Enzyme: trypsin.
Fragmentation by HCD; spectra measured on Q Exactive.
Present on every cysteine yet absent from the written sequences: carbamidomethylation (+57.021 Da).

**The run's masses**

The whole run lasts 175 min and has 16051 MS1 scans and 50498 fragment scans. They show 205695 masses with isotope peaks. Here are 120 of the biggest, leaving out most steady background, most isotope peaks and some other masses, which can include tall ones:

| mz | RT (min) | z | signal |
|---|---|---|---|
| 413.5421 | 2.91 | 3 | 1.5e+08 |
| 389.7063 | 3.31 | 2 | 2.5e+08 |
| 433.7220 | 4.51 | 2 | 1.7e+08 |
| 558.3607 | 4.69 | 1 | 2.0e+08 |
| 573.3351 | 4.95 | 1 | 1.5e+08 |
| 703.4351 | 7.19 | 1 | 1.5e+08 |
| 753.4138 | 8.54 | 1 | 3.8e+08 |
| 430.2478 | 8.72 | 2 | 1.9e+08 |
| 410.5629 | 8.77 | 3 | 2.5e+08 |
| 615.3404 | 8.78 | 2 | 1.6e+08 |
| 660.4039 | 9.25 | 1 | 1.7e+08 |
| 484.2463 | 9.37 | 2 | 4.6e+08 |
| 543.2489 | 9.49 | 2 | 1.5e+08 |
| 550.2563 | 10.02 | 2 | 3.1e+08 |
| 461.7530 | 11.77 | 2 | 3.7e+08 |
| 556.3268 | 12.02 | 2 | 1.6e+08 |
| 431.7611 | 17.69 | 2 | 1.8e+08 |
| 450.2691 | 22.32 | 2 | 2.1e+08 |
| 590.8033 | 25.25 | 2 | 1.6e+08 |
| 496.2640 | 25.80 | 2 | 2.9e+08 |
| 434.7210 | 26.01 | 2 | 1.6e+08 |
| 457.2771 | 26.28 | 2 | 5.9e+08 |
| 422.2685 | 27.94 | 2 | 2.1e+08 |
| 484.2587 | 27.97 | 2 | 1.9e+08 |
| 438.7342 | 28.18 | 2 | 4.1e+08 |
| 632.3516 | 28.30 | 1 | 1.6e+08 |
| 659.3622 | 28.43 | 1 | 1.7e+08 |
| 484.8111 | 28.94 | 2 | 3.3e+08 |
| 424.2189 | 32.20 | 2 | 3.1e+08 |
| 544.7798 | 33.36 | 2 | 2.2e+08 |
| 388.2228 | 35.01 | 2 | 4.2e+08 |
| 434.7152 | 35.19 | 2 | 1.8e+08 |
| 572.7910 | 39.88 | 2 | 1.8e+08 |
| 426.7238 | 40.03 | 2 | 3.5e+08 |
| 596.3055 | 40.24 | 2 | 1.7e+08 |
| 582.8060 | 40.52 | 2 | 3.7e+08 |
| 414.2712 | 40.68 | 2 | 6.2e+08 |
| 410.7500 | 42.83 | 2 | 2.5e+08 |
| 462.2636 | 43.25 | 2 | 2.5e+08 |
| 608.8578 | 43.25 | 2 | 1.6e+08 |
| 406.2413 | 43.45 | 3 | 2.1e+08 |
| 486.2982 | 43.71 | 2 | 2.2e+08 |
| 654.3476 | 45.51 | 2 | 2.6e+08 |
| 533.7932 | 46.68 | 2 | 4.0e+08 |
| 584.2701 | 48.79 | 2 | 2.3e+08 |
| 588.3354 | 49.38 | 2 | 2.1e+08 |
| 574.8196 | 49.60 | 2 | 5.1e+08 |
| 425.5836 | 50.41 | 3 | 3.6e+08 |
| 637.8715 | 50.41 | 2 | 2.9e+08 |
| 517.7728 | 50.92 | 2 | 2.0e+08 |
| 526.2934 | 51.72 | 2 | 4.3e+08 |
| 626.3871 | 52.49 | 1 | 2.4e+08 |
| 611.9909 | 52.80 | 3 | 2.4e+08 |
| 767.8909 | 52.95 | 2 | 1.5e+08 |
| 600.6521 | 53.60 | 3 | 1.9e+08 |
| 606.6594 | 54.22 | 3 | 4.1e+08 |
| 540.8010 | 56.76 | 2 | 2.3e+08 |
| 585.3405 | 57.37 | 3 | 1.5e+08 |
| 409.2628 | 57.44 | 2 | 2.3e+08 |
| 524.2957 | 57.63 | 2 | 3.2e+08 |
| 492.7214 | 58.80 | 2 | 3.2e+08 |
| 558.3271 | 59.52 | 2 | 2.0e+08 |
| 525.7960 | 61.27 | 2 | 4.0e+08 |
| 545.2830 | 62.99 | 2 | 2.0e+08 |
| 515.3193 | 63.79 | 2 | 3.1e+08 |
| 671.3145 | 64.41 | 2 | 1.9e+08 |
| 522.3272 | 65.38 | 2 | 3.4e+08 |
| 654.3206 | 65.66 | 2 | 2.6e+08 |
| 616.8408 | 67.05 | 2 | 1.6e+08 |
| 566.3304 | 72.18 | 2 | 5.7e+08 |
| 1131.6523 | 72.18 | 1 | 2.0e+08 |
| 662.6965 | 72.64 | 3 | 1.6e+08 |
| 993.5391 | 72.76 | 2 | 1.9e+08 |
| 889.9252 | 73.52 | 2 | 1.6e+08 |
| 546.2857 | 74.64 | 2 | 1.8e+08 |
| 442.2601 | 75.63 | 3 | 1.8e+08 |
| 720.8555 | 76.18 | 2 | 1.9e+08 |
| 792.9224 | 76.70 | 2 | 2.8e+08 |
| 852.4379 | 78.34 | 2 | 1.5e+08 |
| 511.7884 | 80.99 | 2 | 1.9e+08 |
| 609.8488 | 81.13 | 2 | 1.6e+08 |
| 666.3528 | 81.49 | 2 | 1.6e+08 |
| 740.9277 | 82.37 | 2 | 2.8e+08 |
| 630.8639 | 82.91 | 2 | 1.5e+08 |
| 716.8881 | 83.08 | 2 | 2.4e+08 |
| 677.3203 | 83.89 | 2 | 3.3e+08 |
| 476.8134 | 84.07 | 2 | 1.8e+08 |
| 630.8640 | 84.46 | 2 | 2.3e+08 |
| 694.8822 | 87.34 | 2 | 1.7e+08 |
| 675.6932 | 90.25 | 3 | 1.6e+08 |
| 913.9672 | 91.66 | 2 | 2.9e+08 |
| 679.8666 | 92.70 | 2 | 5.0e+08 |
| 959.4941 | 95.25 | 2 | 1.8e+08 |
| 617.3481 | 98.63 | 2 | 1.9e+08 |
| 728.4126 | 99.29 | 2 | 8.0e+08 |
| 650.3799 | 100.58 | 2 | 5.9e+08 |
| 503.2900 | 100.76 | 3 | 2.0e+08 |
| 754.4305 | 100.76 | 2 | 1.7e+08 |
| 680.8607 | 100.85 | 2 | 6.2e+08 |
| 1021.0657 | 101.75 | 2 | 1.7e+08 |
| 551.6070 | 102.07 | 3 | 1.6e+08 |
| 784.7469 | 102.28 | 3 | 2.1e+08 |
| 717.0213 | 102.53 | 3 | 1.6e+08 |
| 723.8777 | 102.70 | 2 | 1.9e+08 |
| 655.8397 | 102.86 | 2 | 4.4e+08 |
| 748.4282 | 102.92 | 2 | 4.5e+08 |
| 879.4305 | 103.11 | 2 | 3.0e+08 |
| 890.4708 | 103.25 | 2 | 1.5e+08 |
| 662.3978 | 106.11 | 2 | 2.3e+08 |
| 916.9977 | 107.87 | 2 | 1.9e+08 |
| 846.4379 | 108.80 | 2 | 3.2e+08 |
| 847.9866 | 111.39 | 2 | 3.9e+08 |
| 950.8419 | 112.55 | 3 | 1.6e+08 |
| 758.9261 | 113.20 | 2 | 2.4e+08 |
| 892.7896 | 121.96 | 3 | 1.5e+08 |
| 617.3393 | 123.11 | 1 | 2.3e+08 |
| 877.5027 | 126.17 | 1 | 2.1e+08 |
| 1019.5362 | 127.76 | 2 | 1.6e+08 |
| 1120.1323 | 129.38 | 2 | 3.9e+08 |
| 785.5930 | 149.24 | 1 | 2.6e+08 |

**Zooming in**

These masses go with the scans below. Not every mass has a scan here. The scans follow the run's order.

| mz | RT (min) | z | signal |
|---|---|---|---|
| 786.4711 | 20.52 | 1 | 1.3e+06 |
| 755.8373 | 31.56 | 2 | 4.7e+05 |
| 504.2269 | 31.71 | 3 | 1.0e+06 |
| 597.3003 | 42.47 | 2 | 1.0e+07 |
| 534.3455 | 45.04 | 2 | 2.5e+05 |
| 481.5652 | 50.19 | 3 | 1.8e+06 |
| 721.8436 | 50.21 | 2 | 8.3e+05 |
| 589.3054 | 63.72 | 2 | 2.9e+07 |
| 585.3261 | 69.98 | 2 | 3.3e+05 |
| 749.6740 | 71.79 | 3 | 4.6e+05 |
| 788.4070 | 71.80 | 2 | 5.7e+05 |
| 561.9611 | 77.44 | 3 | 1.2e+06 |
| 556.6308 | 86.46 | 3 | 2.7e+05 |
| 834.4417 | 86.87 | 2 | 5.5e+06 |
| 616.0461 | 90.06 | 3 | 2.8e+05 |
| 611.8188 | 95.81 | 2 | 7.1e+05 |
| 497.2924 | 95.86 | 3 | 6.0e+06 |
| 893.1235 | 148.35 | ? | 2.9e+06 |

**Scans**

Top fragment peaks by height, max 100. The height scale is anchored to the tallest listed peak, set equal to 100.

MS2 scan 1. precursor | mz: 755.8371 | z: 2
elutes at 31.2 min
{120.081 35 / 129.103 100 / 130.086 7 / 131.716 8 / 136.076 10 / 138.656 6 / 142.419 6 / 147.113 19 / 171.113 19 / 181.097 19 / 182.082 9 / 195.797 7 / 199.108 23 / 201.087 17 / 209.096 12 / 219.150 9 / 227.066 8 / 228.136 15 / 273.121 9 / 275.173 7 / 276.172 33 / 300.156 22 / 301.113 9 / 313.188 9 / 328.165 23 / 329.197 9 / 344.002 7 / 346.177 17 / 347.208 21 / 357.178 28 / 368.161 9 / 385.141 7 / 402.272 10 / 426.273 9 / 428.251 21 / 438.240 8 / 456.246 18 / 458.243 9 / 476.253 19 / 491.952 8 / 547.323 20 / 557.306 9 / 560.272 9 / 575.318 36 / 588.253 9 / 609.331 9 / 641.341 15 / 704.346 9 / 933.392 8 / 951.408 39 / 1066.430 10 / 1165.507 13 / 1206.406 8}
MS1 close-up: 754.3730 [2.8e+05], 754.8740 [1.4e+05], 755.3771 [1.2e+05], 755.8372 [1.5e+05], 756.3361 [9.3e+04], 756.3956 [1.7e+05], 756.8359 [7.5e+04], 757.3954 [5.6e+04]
Peak assignments:
mz,ion
147.113,y1 +K
951.408,y8
1066.430,y9 +D
1165.507,y10 +V
199.108,b2 +PT
346.177,b3 +F
560.272,b5 +VD
129.103,y1-H2O
130.086,y1-NH3
933.392,y8-H2O
181.097,b2-H2O
328.165,b3-H2O
171.113,a2
313.188,internal-PSK
120.081,imm(F)
Assignment: PTFVDPSKCDGCK
Certainty: 0.90

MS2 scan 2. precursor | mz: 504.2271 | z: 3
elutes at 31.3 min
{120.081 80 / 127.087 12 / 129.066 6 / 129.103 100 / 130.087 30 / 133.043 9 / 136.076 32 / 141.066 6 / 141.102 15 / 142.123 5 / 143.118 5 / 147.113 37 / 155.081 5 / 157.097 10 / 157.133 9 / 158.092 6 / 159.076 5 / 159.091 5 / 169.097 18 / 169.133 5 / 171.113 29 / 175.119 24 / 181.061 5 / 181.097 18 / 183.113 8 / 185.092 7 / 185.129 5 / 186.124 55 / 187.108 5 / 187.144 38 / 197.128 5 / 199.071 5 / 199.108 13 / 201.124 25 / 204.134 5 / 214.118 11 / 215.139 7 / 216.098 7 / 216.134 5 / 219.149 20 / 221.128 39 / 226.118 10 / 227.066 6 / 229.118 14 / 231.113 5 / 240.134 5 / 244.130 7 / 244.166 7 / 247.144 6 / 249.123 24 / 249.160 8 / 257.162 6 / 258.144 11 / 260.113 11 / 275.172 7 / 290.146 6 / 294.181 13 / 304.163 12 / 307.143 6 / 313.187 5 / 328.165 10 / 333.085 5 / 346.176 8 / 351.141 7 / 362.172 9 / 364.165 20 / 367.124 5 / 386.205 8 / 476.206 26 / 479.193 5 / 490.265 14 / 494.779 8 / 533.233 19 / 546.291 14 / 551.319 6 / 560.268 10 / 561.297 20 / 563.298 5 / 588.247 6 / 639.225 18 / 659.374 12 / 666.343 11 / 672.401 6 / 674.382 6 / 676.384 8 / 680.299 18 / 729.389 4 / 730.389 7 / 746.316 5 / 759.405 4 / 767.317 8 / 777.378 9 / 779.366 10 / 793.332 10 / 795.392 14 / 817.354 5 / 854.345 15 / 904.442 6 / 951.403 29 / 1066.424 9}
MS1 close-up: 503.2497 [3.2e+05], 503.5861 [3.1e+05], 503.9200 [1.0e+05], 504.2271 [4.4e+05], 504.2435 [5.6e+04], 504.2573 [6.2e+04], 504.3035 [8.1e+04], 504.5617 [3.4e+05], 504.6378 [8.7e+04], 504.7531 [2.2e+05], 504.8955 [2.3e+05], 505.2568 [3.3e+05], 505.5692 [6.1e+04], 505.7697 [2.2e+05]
Same neutral mass as scan 1, at another charge and at about the same time. Shared peaks include that scan's b2, b3, b5, y1, y8 and y9.
Peak assignments:
mz,ion
147.113,y1 +K
307.143,y2 +C
364.165,y3 +G
479.193,y4 +D
639.225,y5 +C
767.317,y6 +K
854.345,y7 +S
951.403,y8 +P
476.206,y8++
1066.424,y9 +D
199.108,b2 +PT
346.176,b3 +F
560.268,b5 +VD
129.103,y1-H2O
130.087,y1-NH3
181.097,b2-H2O
328.165,b3-H2O
171.113,a2
313.187,internal-PSK
333.085,internal-CDG
362.172,internal-FVD
588.247,internal-PSKCD
120.081,imm(F)
133.043,imm(C(cam))
Assignment: PTFVDPSKCDGCK
Certainty: 0.99

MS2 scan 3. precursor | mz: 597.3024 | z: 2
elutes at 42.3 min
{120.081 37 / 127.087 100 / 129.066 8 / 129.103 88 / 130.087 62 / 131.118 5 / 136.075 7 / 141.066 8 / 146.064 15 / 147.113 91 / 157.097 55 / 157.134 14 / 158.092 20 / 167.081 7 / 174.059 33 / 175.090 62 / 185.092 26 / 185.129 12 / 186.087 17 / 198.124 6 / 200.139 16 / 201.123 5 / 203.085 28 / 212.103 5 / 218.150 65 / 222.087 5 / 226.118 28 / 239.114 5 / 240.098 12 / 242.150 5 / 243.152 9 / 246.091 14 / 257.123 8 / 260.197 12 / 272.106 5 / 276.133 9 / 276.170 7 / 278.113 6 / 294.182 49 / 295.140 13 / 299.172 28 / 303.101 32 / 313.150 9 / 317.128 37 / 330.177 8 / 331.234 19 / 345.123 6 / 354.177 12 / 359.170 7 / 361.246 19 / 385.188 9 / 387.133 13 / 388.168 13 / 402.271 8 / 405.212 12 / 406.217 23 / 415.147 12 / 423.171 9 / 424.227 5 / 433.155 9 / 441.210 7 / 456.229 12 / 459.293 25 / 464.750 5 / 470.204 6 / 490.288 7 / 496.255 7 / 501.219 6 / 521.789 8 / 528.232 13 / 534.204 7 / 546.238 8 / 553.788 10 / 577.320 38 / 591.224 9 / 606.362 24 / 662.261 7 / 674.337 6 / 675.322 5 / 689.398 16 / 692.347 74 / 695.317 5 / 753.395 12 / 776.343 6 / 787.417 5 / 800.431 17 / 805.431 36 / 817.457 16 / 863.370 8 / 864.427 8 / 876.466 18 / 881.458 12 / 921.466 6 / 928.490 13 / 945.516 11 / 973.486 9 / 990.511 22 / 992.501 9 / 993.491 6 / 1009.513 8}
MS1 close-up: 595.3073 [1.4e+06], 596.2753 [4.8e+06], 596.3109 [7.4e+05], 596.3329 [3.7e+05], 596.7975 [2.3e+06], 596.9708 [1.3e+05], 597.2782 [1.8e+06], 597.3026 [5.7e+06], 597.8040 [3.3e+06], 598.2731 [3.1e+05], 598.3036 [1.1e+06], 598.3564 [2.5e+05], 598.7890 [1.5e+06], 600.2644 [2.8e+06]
Peak assignments:
mz,ion
147.113,y1 +K
218.150,y2 +A
331.234,y3 +I
402.271,y4 +A
459.293,y5 +G
606.362,y6 +F
753.395,y7 +M[Oxidation]
881.458,y8 +Q
1009.513,y9 +Q
553.788,y10++ +P
185.092,b2 +SP
313.150,b3 +Q
441.210,b4 +Q
863.370,b8
129.103,y1-H2O
130.087,y1-NH3
200.139,y2-H2O
201.123,y2-NH3
689.398,y7-CH4SO
817.457,y8-CH4SO
864.427,y8-NH3
945.516,y9-CH4SO
521.789,y10-CH4SO++
167.081,b2-H2O
295.140,b3-H2O
157.097,a2
242.150,internal-GAI
276.133,internal-FGA
354.177,internal-PQQ
423.171,internal-QM[Oxidation]F
120.081,imm(F)
Assignment: SPQQM[Oxidation]FGAIAK
Certainty: 0.99

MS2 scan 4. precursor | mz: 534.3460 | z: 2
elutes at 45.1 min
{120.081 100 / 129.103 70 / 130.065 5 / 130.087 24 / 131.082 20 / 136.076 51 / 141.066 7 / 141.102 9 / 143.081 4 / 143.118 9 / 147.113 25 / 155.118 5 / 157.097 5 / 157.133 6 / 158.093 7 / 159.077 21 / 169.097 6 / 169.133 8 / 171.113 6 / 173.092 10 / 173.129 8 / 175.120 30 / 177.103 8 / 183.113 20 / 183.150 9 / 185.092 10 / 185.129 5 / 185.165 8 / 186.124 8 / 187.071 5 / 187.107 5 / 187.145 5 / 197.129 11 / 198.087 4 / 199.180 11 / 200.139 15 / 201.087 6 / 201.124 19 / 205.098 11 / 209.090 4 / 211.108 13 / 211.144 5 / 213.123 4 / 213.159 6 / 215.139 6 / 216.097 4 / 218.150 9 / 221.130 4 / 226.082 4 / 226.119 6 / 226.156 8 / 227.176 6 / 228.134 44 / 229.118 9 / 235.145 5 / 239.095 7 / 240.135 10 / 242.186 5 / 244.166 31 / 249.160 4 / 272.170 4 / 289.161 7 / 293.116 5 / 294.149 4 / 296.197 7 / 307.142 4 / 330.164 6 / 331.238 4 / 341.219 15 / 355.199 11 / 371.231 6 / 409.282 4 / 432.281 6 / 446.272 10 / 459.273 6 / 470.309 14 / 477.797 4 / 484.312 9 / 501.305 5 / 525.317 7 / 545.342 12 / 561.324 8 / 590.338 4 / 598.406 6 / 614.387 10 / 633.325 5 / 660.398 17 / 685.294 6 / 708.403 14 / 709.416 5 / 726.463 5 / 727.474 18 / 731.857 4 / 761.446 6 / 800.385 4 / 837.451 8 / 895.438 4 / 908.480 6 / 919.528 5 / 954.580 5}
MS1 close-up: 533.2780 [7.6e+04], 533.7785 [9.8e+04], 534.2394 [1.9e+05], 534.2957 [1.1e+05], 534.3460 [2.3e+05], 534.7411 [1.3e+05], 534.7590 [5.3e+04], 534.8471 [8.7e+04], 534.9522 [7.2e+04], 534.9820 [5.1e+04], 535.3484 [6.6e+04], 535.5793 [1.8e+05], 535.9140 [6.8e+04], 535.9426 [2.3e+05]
Peak assignments:
mz,ion
147.113,y1 +K
244.166,y2 +P
501.305,y4 +KE
614.387,y5 +I
727.474,y6 +I
228.134,b2 +LN
341.219,b3 +I
129.103,y1-H2O
130.087,y1-NH3
226.156,y2-H2O
355.199,y3-H2O
211.108,b2-NH3
200.139,a2
371.231,internal-IKE
484.312,internal-IIKE
Assignment: LNIIIKEPK
Certainty: 0.95

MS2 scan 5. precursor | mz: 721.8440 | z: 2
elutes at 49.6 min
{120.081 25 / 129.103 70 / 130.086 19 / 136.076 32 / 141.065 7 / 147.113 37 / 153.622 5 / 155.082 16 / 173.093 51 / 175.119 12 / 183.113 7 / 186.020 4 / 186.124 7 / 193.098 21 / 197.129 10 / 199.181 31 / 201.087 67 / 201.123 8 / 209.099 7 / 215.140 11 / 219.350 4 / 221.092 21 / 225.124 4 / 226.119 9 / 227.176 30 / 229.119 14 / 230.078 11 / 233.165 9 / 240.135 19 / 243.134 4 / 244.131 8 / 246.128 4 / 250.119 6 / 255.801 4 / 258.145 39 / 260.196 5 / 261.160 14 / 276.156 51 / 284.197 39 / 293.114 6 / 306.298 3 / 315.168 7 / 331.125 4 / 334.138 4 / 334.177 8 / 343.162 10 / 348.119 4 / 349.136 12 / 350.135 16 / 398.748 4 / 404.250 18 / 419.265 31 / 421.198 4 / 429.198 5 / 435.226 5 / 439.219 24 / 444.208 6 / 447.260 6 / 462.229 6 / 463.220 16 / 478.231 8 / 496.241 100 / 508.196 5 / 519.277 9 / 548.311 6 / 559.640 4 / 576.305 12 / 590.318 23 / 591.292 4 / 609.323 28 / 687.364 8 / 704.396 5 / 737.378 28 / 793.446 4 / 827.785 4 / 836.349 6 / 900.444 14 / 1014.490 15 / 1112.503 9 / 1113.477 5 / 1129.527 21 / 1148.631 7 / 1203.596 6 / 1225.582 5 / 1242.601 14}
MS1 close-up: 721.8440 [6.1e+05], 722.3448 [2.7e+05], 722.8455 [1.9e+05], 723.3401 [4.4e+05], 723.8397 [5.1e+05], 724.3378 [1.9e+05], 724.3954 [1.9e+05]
Peak assignments:
mz,ion
147.113,y1 +K
276.156,y2 +Q[Deamidated]
404.250,y3 +K
519.277,y4 +D
590.318,y5 +A
737.378,y6 +F
900.444,y7 +Y
1014.490,y8 +N
1129.527,y9 +D
1242.601,y10 +L
201.087,b2 +AE
429.198,b4 +LD
129.103,y1-H2O
130.086,y1-NH3
258.145,y2-H2O
1112.503,y9-NH3
1225.582,y10-NH3
836.349,b7-NH3
173.093,a2
315.168,internal-ADK
334.138,internal-FAD
343.162,internal-LDN
444.208,internal-ADKQ[Deamidated]
120.081,imm(F)
136.076,imm(Y)
Assignment: AELDNYFADKQ[Deamidated]K
Certainty: 0.99

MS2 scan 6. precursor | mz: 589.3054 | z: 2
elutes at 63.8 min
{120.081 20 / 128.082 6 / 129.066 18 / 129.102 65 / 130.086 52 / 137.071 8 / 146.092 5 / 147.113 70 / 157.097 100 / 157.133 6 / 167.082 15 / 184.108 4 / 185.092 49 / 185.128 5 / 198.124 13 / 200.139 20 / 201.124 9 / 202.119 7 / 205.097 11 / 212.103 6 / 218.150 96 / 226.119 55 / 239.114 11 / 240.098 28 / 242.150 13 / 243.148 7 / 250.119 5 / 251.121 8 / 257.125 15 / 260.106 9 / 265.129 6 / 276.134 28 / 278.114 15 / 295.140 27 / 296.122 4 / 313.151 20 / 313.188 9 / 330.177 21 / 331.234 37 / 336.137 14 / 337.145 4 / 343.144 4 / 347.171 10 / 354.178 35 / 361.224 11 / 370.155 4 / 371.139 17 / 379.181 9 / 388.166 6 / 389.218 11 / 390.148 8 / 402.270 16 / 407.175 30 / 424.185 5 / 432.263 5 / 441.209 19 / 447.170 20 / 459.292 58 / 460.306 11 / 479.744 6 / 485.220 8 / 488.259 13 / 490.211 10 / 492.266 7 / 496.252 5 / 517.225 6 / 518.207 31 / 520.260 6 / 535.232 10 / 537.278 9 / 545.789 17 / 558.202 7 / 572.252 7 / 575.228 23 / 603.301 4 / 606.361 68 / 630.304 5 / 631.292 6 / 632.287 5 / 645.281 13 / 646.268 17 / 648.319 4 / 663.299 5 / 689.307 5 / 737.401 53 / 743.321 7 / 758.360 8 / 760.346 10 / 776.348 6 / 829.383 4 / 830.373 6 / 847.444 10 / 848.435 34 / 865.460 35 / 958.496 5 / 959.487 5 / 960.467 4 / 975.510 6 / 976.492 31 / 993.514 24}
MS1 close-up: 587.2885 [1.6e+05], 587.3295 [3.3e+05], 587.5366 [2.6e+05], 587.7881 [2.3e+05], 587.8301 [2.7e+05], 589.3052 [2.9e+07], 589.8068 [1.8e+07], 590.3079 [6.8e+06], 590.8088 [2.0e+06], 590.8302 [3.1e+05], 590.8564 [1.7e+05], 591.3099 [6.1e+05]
Against scan 3, this peptide measures about 15.99 Da lighter. Shared peaks include scan 3's b3, b4, y1, y2, y3, y4, y5 and y6. Moved by the same mass, divided by the ion's charge: scan 3's y7 to 737.401, y8 to 865.460, y9 to 993.514, y10++ to 545.789.
Peak assignments:
mz,ion
147.113,y1 +K
218.150,y2 +A
331.234,y3 +I
402.270,y4 +A
459.292,y5 +G
606.361,y6 +F
737.401,y7 +M
865.460,y8 +Q
993.514,y9 +Q
545.789,y10++ +P
185.092,b2 +SP
313.151,b3 +Q
441.209,b4 +Q
572.252,b5 +M
960.467,b9
129.102,y1-H2O
130.086,y1-NH3
200.139,y2-H2O
201.124,y2-NH3
848.435,y8-NH3
976.492,y9-NH3
537.278,y10-NH3++
167.082,b2-H2O
295.140,b3-H2O
296.122,b3-NH3
424.185,b4-NH3
157.097,a2
129.066,internal-GA
157.133,internal-AI-CO
185.128,internal-AI
198.124,internal-PQ-CO
205.097,internal-FG
226.119,internal-PQ
242.150,internal-GAI
257.125,internal-QQ
260.106,internal-QM
276.134,internal-FGA
313.188,internal-GAIA
336.137,internal-MFG
354.178,internal-PQQ
388.166,internal-QQM
389.218,internal-FGAI
407.175,internal-QMF
485.220,internal-PQQM
535.232,internal-QQMF
632.287,internal-PQQMF
689.307,internal-PQQMFG
120.081,imm(F)
Assignment: SPQQMFGAIAK
Certainty: 0.99

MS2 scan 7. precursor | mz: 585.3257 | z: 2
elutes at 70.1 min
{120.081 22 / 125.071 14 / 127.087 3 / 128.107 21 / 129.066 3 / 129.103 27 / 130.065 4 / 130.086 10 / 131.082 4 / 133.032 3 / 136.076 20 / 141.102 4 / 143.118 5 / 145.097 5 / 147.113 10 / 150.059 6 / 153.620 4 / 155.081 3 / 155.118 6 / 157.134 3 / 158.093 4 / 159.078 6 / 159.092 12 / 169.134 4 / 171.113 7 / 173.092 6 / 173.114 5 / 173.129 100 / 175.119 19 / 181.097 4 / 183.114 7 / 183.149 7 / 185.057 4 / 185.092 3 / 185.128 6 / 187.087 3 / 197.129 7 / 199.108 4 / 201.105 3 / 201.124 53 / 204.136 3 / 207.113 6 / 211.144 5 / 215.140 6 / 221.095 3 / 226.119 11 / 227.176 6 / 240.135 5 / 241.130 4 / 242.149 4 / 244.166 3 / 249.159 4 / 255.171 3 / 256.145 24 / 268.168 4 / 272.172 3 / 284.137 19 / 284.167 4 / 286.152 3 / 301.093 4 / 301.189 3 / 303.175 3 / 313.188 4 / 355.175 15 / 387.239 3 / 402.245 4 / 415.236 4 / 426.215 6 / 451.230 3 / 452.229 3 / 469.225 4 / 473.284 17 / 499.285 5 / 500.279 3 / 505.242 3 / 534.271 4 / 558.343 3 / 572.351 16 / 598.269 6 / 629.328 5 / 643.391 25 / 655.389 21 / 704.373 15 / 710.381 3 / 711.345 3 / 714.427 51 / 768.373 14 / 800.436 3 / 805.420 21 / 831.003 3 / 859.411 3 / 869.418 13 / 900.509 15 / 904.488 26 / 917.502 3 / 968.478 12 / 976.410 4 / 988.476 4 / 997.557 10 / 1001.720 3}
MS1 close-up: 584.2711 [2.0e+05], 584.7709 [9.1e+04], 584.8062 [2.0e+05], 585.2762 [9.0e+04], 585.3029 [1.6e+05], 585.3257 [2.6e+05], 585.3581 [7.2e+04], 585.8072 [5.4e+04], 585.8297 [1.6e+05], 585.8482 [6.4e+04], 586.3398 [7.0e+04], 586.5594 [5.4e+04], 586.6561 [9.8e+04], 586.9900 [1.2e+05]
Peak assignments:
mz,ion
175.119,y1 +R
303.175,y3 +AG
402.245,y4 +V
558.343,y6 +VG
714.427,y8 +GV
900.509,y9 +W
997.557,y10 +P
499.285,y10++
173.092,b2 +AT
158.093,y1-NH3
286.152,y3-NH3
155.081,b2-H2O
145.097,a2
242.149,a3
159.092,imm(W)
Assignment: ATPWGVVGVAGR
Certainty: 0.85
Competing matches: anything else, probability 0.15

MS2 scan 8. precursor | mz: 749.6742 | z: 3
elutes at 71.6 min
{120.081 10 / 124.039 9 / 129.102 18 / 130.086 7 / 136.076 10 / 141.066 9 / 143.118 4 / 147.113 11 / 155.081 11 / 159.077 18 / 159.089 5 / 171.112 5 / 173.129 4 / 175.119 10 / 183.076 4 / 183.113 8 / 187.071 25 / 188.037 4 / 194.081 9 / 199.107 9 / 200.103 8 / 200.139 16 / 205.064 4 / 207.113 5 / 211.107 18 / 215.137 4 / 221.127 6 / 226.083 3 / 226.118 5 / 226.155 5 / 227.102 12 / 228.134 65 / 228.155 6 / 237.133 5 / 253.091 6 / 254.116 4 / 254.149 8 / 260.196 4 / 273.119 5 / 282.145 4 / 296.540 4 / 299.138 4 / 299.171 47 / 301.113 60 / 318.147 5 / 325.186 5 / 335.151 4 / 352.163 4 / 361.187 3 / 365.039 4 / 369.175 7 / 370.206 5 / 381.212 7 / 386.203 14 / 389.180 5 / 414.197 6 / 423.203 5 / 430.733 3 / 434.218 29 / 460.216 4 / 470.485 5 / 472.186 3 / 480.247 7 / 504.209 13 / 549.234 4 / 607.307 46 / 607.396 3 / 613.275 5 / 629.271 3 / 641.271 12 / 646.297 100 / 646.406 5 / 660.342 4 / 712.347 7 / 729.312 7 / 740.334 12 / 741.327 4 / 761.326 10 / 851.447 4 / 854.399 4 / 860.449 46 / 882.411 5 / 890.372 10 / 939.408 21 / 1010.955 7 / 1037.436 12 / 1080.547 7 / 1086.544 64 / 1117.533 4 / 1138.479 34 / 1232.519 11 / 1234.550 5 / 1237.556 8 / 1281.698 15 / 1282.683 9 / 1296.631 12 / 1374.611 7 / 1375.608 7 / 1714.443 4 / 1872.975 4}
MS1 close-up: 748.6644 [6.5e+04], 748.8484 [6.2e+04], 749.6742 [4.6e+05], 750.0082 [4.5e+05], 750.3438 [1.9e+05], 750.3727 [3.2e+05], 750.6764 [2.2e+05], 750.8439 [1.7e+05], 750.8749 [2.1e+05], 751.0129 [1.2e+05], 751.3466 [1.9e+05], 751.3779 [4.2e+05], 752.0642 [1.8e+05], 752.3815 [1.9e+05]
Peak assignments:
mz,ion
175.119,y1 +R
335.151,y2 +C
434.218,y3 +V
646.297,y5 +PD
761.326,y6 +N[Deamidated]
890.372,y7 +E
1037.436,y8 +F
1138.479,y9 +T
1237.556,y10 +V
1374.611,y11 +H
939.408,y16++
228.134,b2 +VQ
299.171,b3 +A
370.206,b4 +A
629.271,y5-NH3
211.107,b2-NH3
282.145,b3-NH3
200.139,a2
226.118,internal-APG
318.147,internal-PGY
352.163,internal-DHV
389.180,internal-APGY
472.186,internal-PDVC
504.209,internal-PGYAD
641.271,internal-PGYADH
120.081,imm(F)
136.076,imm(Y)
1375.608,y11 M+1
Assignment: VQAAPGYADHVTFEN[Deamidated]PDVCR
Certainty: 0.99

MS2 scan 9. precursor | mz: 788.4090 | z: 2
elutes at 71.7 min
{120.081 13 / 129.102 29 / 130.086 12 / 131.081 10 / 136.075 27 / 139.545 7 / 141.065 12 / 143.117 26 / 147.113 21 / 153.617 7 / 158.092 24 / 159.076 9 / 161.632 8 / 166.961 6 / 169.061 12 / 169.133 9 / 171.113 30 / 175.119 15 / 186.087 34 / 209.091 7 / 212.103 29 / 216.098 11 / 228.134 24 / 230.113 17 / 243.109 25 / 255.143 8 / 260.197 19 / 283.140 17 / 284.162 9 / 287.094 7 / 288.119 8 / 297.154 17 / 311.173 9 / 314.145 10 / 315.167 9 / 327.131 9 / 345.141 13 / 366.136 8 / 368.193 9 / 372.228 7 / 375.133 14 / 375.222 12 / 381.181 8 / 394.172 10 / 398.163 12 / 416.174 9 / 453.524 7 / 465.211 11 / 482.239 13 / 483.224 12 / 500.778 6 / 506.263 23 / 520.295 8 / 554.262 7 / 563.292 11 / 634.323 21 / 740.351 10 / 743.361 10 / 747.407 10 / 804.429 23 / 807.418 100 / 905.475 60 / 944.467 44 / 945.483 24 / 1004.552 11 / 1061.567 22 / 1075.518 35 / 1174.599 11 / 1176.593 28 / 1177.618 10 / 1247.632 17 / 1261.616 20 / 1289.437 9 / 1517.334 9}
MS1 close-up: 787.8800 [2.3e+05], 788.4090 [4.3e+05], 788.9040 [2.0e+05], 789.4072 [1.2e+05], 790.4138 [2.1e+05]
Peak assignments:
mz,ion
147.113,y1 +K
260.197,y2 +I
375.222,y3 +D
506.263,y4 +M
634.323,y5 +Q
747.407,y6 +I
804.429,y7 +G
905.475,y8 +T
1004.552,y9 +V
1061.567,y10 +G
1176.593,y11 +N[Deamidated]
1247.632,y12 +A
171.113,b2 +VA
228.134,b3 +G
129.102,y1-H2O
130.086,y1-NH3
311.173,b4-H2O
554.262,b7-H2O
143.117,a2
212.103,internal-AGT-H2O
230.113,internal-AGT
288.119,internal-TAN[Deamidated]
315.167,internal-GVTG
345.141,internal-GTAN[Deamidated]
375.133,internal-QMD
Assignment: VAGTAN[Deamidated]GVTGIQMDIK
Certainty: 0.90

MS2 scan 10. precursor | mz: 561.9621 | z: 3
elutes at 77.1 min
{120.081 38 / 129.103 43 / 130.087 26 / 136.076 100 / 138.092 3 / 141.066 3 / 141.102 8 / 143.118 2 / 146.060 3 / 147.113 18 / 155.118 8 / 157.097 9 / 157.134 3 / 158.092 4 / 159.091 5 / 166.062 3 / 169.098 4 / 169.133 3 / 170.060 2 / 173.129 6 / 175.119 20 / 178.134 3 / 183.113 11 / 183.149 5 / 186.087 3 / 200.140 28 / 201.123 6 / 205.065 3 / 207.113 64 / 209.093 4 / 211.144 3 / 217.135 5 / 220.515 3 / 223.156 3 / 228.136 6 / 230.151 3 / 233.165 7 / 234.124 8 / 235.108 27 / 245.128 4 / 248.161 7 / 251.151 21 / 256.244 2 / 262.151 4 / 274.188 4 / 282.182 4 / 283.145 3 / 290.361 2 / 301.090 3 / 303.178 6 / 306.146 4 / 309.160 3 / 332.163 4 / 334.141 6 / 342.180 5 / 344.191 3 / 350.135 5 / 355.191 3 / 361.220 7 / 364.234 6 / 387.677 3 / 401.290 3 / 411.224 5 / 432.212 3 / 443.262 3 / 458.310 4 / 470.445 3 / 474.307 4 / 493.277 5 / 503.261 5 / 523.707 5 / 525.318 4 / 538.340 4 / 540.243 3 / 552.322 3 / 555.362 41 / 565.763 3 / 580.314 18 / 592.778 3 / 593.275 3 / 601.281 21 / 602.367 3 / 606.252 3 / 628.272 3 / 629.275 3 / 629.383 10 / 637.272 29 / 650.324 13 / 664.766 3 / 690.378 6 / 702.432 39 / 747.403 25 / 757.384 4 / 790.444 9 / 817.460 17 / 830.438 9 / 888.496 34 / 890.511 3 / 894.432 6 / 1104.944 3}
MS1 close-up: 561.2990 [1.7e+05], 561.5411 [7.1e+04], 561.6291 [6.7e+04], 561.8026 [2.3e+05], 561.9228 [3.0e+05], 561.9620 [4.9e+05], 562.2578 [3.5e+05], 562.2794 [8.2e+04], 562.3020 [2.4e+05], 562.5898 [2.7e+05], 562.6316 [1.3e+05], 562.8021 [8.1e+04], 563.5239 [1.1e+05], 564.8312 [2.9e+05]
Peak assignments: none made
Assignment: unidentified

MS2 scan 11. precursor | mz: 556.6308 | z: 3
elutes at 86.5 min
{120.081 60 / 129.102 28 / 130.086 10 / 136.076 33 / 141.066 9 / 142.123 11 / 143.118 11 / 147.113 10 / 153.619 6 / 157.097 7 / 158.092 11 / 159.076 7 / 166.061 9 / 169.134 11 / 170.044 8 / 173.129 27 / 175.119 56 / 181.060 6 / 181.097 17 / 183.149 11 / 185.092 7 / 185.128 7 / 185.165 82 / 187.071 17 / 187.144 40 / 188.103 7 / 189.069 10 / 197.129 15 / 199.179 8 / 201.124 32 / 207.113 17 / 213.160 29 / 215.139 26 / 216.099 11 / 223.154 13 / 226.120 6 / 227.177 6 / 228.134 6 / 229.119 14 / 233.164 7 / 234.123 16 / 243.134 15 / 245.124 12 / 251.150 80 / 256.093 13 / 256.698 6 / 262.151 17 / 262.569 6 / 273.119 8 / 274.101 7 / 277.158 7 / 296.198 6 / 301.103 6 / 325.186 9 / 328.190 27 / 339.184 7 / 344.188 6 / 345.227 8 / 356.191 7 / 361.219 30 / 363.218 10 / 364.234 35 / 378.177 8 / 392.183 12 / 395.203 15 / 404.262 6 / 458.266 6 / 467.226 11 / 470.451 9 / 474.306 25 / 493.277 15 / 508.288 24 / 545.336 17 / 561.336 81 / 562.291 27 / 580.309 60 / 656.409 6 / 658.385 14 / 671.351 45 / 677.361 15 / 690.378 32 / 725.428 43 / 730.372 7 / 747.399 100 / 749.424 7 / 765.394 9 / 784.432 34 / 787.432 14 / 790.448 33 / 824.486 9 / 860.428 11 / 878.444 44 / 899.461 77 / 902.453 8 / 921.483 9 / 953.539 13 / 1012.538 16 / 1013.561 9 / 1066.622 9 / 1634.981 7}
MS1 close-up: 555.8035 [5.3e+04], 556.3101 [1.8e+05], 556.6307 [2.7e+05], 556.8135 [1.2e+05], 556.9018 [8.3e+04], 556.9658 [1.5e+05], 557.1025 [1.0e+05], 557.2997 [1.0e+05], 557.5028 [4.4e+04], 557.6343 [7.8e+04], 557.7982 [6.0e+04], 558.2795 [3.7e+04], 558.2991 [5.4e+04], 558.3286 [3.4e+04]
Peak assignments: none made
Assignment: not identified

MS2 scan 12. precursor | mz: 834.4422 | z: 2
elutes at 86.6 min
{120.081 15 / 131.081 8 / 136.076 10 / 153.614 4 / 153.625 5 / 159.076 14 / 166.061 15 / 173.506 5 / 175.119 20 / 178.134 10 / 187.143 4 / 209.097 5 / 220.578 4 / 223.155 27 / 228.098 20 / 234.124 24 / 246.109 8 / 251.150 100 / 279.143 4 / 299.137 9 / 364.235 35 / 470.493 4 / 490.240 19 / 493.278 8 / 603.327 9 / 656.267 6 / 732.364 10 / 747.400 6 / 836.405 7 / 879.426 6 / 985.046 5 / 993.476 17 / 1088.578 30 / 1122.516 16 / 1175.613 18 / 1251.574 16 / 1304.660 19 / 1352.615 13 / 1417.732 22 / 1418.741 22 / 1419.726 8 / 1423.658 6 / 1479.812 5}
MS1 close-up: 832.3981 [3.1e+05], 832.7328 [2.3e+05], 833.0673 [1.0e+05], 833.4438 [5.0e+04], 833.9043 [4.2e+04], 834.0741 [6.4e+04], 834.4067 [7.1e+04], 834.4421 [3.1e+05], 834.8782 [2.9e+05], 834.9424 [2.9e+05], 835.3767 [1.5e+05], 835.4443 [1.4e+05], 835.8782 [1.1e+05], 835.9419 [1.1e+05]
Peak assignments: none made
Assignment: no peptide assigned

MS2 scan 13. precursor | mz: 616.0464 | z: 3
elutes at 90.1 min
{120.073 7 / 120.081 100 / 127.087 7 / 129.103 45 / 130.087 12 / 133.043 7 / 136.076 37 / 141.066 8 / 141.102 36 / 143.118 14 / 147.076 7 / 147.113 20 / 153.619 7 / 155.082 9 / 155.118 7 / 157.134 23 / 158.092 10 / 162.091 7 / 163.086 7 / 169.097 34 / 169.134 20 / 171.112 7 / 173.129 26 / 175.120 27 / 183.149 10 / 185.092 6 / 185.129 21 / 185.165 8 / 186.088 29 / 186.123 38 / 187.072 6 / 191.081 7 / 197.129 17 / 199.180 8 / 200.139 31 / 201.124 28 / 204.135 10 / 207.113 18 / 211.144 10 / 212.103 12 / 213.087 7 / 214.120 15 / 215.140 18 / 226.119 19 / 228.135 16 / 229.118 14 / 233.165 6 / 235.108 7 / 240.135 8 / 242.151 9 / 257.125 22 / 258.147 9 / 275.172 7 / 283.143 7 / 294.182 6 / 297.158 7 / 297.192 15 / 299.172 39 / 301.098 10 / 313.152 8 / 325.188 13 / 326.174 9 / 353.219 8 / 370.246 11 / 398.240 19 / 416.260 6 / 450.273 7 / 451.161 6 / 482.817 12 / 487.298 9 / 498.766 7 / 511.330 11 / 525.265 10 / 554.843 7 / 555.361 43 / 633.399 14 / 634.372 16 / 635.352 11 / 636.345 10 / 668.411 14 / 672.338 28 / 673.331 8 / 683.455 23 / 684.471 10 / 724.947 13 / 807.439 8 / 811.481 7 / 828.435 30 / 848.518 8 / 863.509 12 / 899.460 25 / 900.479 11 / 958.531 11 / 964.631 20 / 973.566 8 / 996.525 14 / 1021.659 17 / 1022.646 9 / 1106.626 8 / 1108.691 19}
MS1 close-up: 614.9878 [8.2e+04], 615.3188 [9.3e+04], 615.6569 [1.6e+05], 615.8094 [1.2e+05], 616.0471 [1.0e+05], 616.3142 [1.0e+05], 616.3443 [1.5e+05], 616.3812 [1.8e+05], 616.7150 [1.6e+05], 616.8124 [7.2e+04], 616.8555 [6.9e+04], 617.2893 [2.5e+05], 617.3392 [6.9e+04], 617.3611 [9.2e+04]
Peak assignments:
mz,ion
175.120,y1 +R
555.361,y5
683.455,y6 +K
964.631,y9 +PAI
482.817,y9++
1021.659,y10 +G
1108.691,y11 +S
554.843,y11++
668.411,y14++ +GGL
724.947,y15++ +I
185.129,b2 +LA
299.172,b3 +N
398.240,b4 +V
511.330,b5 +I
158.092,y1-NH3
157.134,a2
370.246,a4
226.119,internal-GPA
228.135,internal-IGG
240.135,internal-GLS-H2O
258.147,internal-GLS
313.152,internal-SGPA
Assignment: LANVIGGLSGPAIKPVALR
Certainty: 0.99

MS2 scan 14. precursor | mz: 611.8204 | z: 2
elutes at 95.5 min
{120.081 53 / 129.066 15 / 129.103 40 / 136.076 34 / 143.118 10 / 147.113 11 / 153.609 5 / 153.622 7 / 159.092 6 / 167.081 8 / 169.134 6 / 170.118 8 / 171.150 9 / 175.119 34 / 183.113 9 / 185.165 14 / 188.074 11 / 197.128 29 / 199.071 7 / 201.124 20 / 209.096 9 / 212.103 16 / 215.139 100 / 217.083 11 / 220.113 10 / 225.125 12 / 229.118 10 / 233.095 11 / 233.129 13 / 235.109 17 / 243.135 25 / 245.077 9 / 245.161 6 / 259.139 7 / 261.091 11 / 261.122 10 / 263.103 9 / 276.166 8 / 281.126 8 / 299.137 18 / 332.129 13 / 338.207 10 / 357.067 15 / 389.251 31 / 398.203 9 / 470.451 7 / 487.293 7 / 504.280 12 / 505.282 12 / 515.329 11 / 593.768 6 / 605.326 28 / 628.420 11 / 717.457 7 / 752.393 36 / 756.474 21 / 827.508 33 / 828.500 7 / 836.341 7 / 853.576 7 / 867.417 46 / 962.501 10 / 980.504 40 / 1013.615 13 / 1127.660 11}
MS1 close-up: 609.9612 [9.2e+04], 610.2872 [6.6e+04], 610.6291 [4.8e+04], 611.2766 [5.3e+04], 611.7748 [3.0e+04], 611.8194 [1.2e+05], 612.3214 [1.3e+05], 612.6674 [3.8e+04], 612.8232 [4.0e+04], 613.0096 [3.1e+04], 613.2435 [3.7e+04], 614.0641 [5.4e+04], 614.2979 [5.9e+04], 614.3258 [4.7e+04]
Peak assignments:
mz,ion
175.119,y1 +R
276.166,y2 +T
389.251,y3 +I
504.280,y4 +D
605.326,y5 +T
752.393,y6 +F
867.417,y7 +D
980.504,y8 +L
243.135,b2 +EI
259.139,y2-NH3
962.501,y8-H2O
225.125,b2-H2O
338.207,b3-H2O
215.139,a2
199.071,internal-TD-H2O
201.124,internal-LD-CO
217.083,internal-TD
229.118,internal-LD
235.109,internal-DF-CO
263.103,internal-DF
120.081,imm(F)
Assignment: EILDFTDITR
Certainty: 0.99

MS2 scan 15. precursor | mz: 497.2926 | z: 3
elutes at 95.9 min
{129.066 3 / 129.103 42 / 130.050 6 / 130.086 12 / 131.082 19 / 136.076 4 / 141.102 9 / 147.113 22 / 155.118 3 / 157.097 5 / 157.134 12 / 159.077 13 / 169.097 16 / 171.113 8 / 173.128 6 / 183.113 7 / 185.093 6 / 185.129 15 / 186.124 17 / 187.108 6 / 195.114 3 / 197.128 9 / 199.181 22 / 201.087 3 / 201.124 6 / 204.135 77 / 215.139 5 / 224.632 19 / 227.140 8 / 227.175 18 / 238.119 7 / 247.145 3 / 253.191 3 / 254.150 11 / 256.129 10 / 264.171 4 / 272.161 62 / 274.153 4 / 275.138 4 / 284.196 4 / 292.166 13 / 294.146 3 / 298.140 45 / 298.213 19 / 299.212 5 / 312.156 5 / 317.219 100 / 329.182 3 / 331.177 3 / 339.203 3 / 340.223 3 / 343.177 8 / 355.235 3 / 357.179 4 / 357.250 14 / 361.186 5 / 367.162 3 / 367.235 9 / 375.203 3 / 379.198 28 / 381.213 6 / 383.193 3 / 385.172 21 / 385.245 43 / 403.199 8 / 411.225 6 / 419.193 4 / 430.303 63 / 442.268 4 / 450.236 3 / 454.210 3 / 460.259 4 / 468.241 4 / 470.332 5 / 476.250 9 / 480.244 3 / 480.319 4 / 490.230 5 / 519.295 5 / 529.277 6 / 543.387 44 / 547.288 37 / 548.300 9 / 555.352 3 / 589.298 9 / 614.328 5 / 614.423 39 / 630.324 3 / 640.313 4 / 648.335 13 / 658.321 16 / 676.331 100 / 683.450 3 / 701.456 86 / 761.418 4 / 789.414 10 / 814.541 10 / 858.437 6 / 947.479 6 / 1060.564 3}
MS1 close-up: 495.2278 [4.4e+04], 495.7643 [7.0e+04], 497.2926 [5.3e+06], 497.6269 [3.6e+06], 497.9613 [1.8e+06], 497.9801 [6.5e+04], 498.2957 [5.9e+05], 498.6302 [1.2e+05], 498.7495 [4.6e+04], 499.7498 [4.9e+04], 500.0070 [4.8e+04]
Peak assignments:
mz,ion
147.113,y1 +K
204.135,y2 +G
317.219,y3 +L
430.303,y4 +I
543.387,y5 +I
614.423,y6 +A
701.456,y7 +S
814.541,y8 +I
292.166,b2 +KY
379.198,b3 +S
476.250,b4 +P
547.288,b5 +A
676.331,b6 +E
789.414,b7 +I
947.479,b9 +SA
1060.564,b10 +I
129.103,y1-H2O
130.086,y1-NH3
186.124,y2-H2O
187.108,y2-NH3
683.450,y7-H2O
275.138,b2-NH3
361.186,b3-H2O
529.277,b5-H2O
658.321,b6-H2O
858.437,b8-H2O
264.171,a2
519.295,a5
648.335,a6
761.418,a7
131.082,internal-SA-CO
141.102,internal-PA-CO
157.097,internal-SP-CO
157.134,internal-AI-CO
159.077,internal-SA
169.097,internal-PA
171.113,internal-LG
173.128,internal-IS-CO
183.113,internal-IS-H2O
185.093,internal-SP
185.129,internal-AI
199.181,internal-II-CO
201.087,internal-AE
201.124,internal-IS
227.175,internal-II
238.119,internal-SPA-H2O
254.150,internal-ISA-H2O
256.129,internal-SPA
272.161,internal-ISA
284.196,internal-ILG
298.140,internal-PAE
298.213,internal-AII
385.172,internal-SPAE
385.245,internal-ISAI
411.225,internal-PAEI
419.193,internal-YSPA
136.076,imm(Y)
Assignment: KYSPAEISAIILGK
Certainty: 0.99

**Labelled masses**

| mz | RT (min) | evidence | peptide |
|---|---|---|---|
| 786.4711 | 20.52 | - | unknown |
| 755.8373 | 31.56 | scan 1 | PTFVDPSKCDGCK |
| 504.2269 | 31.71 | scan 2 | PTFVDPSKCDGCK |
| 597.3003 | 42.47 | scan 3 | SPQQM[Oxidation]FGAIAK |
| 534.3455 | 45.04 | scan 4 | LNIIIKEPK |
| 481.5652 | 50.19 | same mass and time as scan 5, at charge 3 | AELDNYFADKQ[Deamidated]K |
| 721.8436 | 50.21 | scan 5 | AELDNYFADKQ[Deamidated]K |
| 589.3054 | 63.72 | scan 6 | SPQQMFGAIAK |
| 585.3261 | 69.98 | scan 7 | ATPWGVVGVAGR |
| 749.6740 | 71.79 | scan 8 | VQAAPGYADHVTFEN[Deamidated]PDVCR |
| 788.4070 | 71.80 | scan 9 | VAGTAN[Deamidated]GVTGIQMDIK |
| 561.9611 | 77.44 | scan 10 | unknown |
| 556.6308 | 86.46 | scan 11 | unknown |
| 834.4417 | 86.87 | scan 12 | unknown |
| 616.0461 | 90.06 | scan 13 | LANVIGGLSGPAIKPVALR |
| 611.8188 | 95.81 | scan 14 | EILDFTDITR |
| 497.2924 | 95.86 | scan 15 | KYSPAEISAIILGK |
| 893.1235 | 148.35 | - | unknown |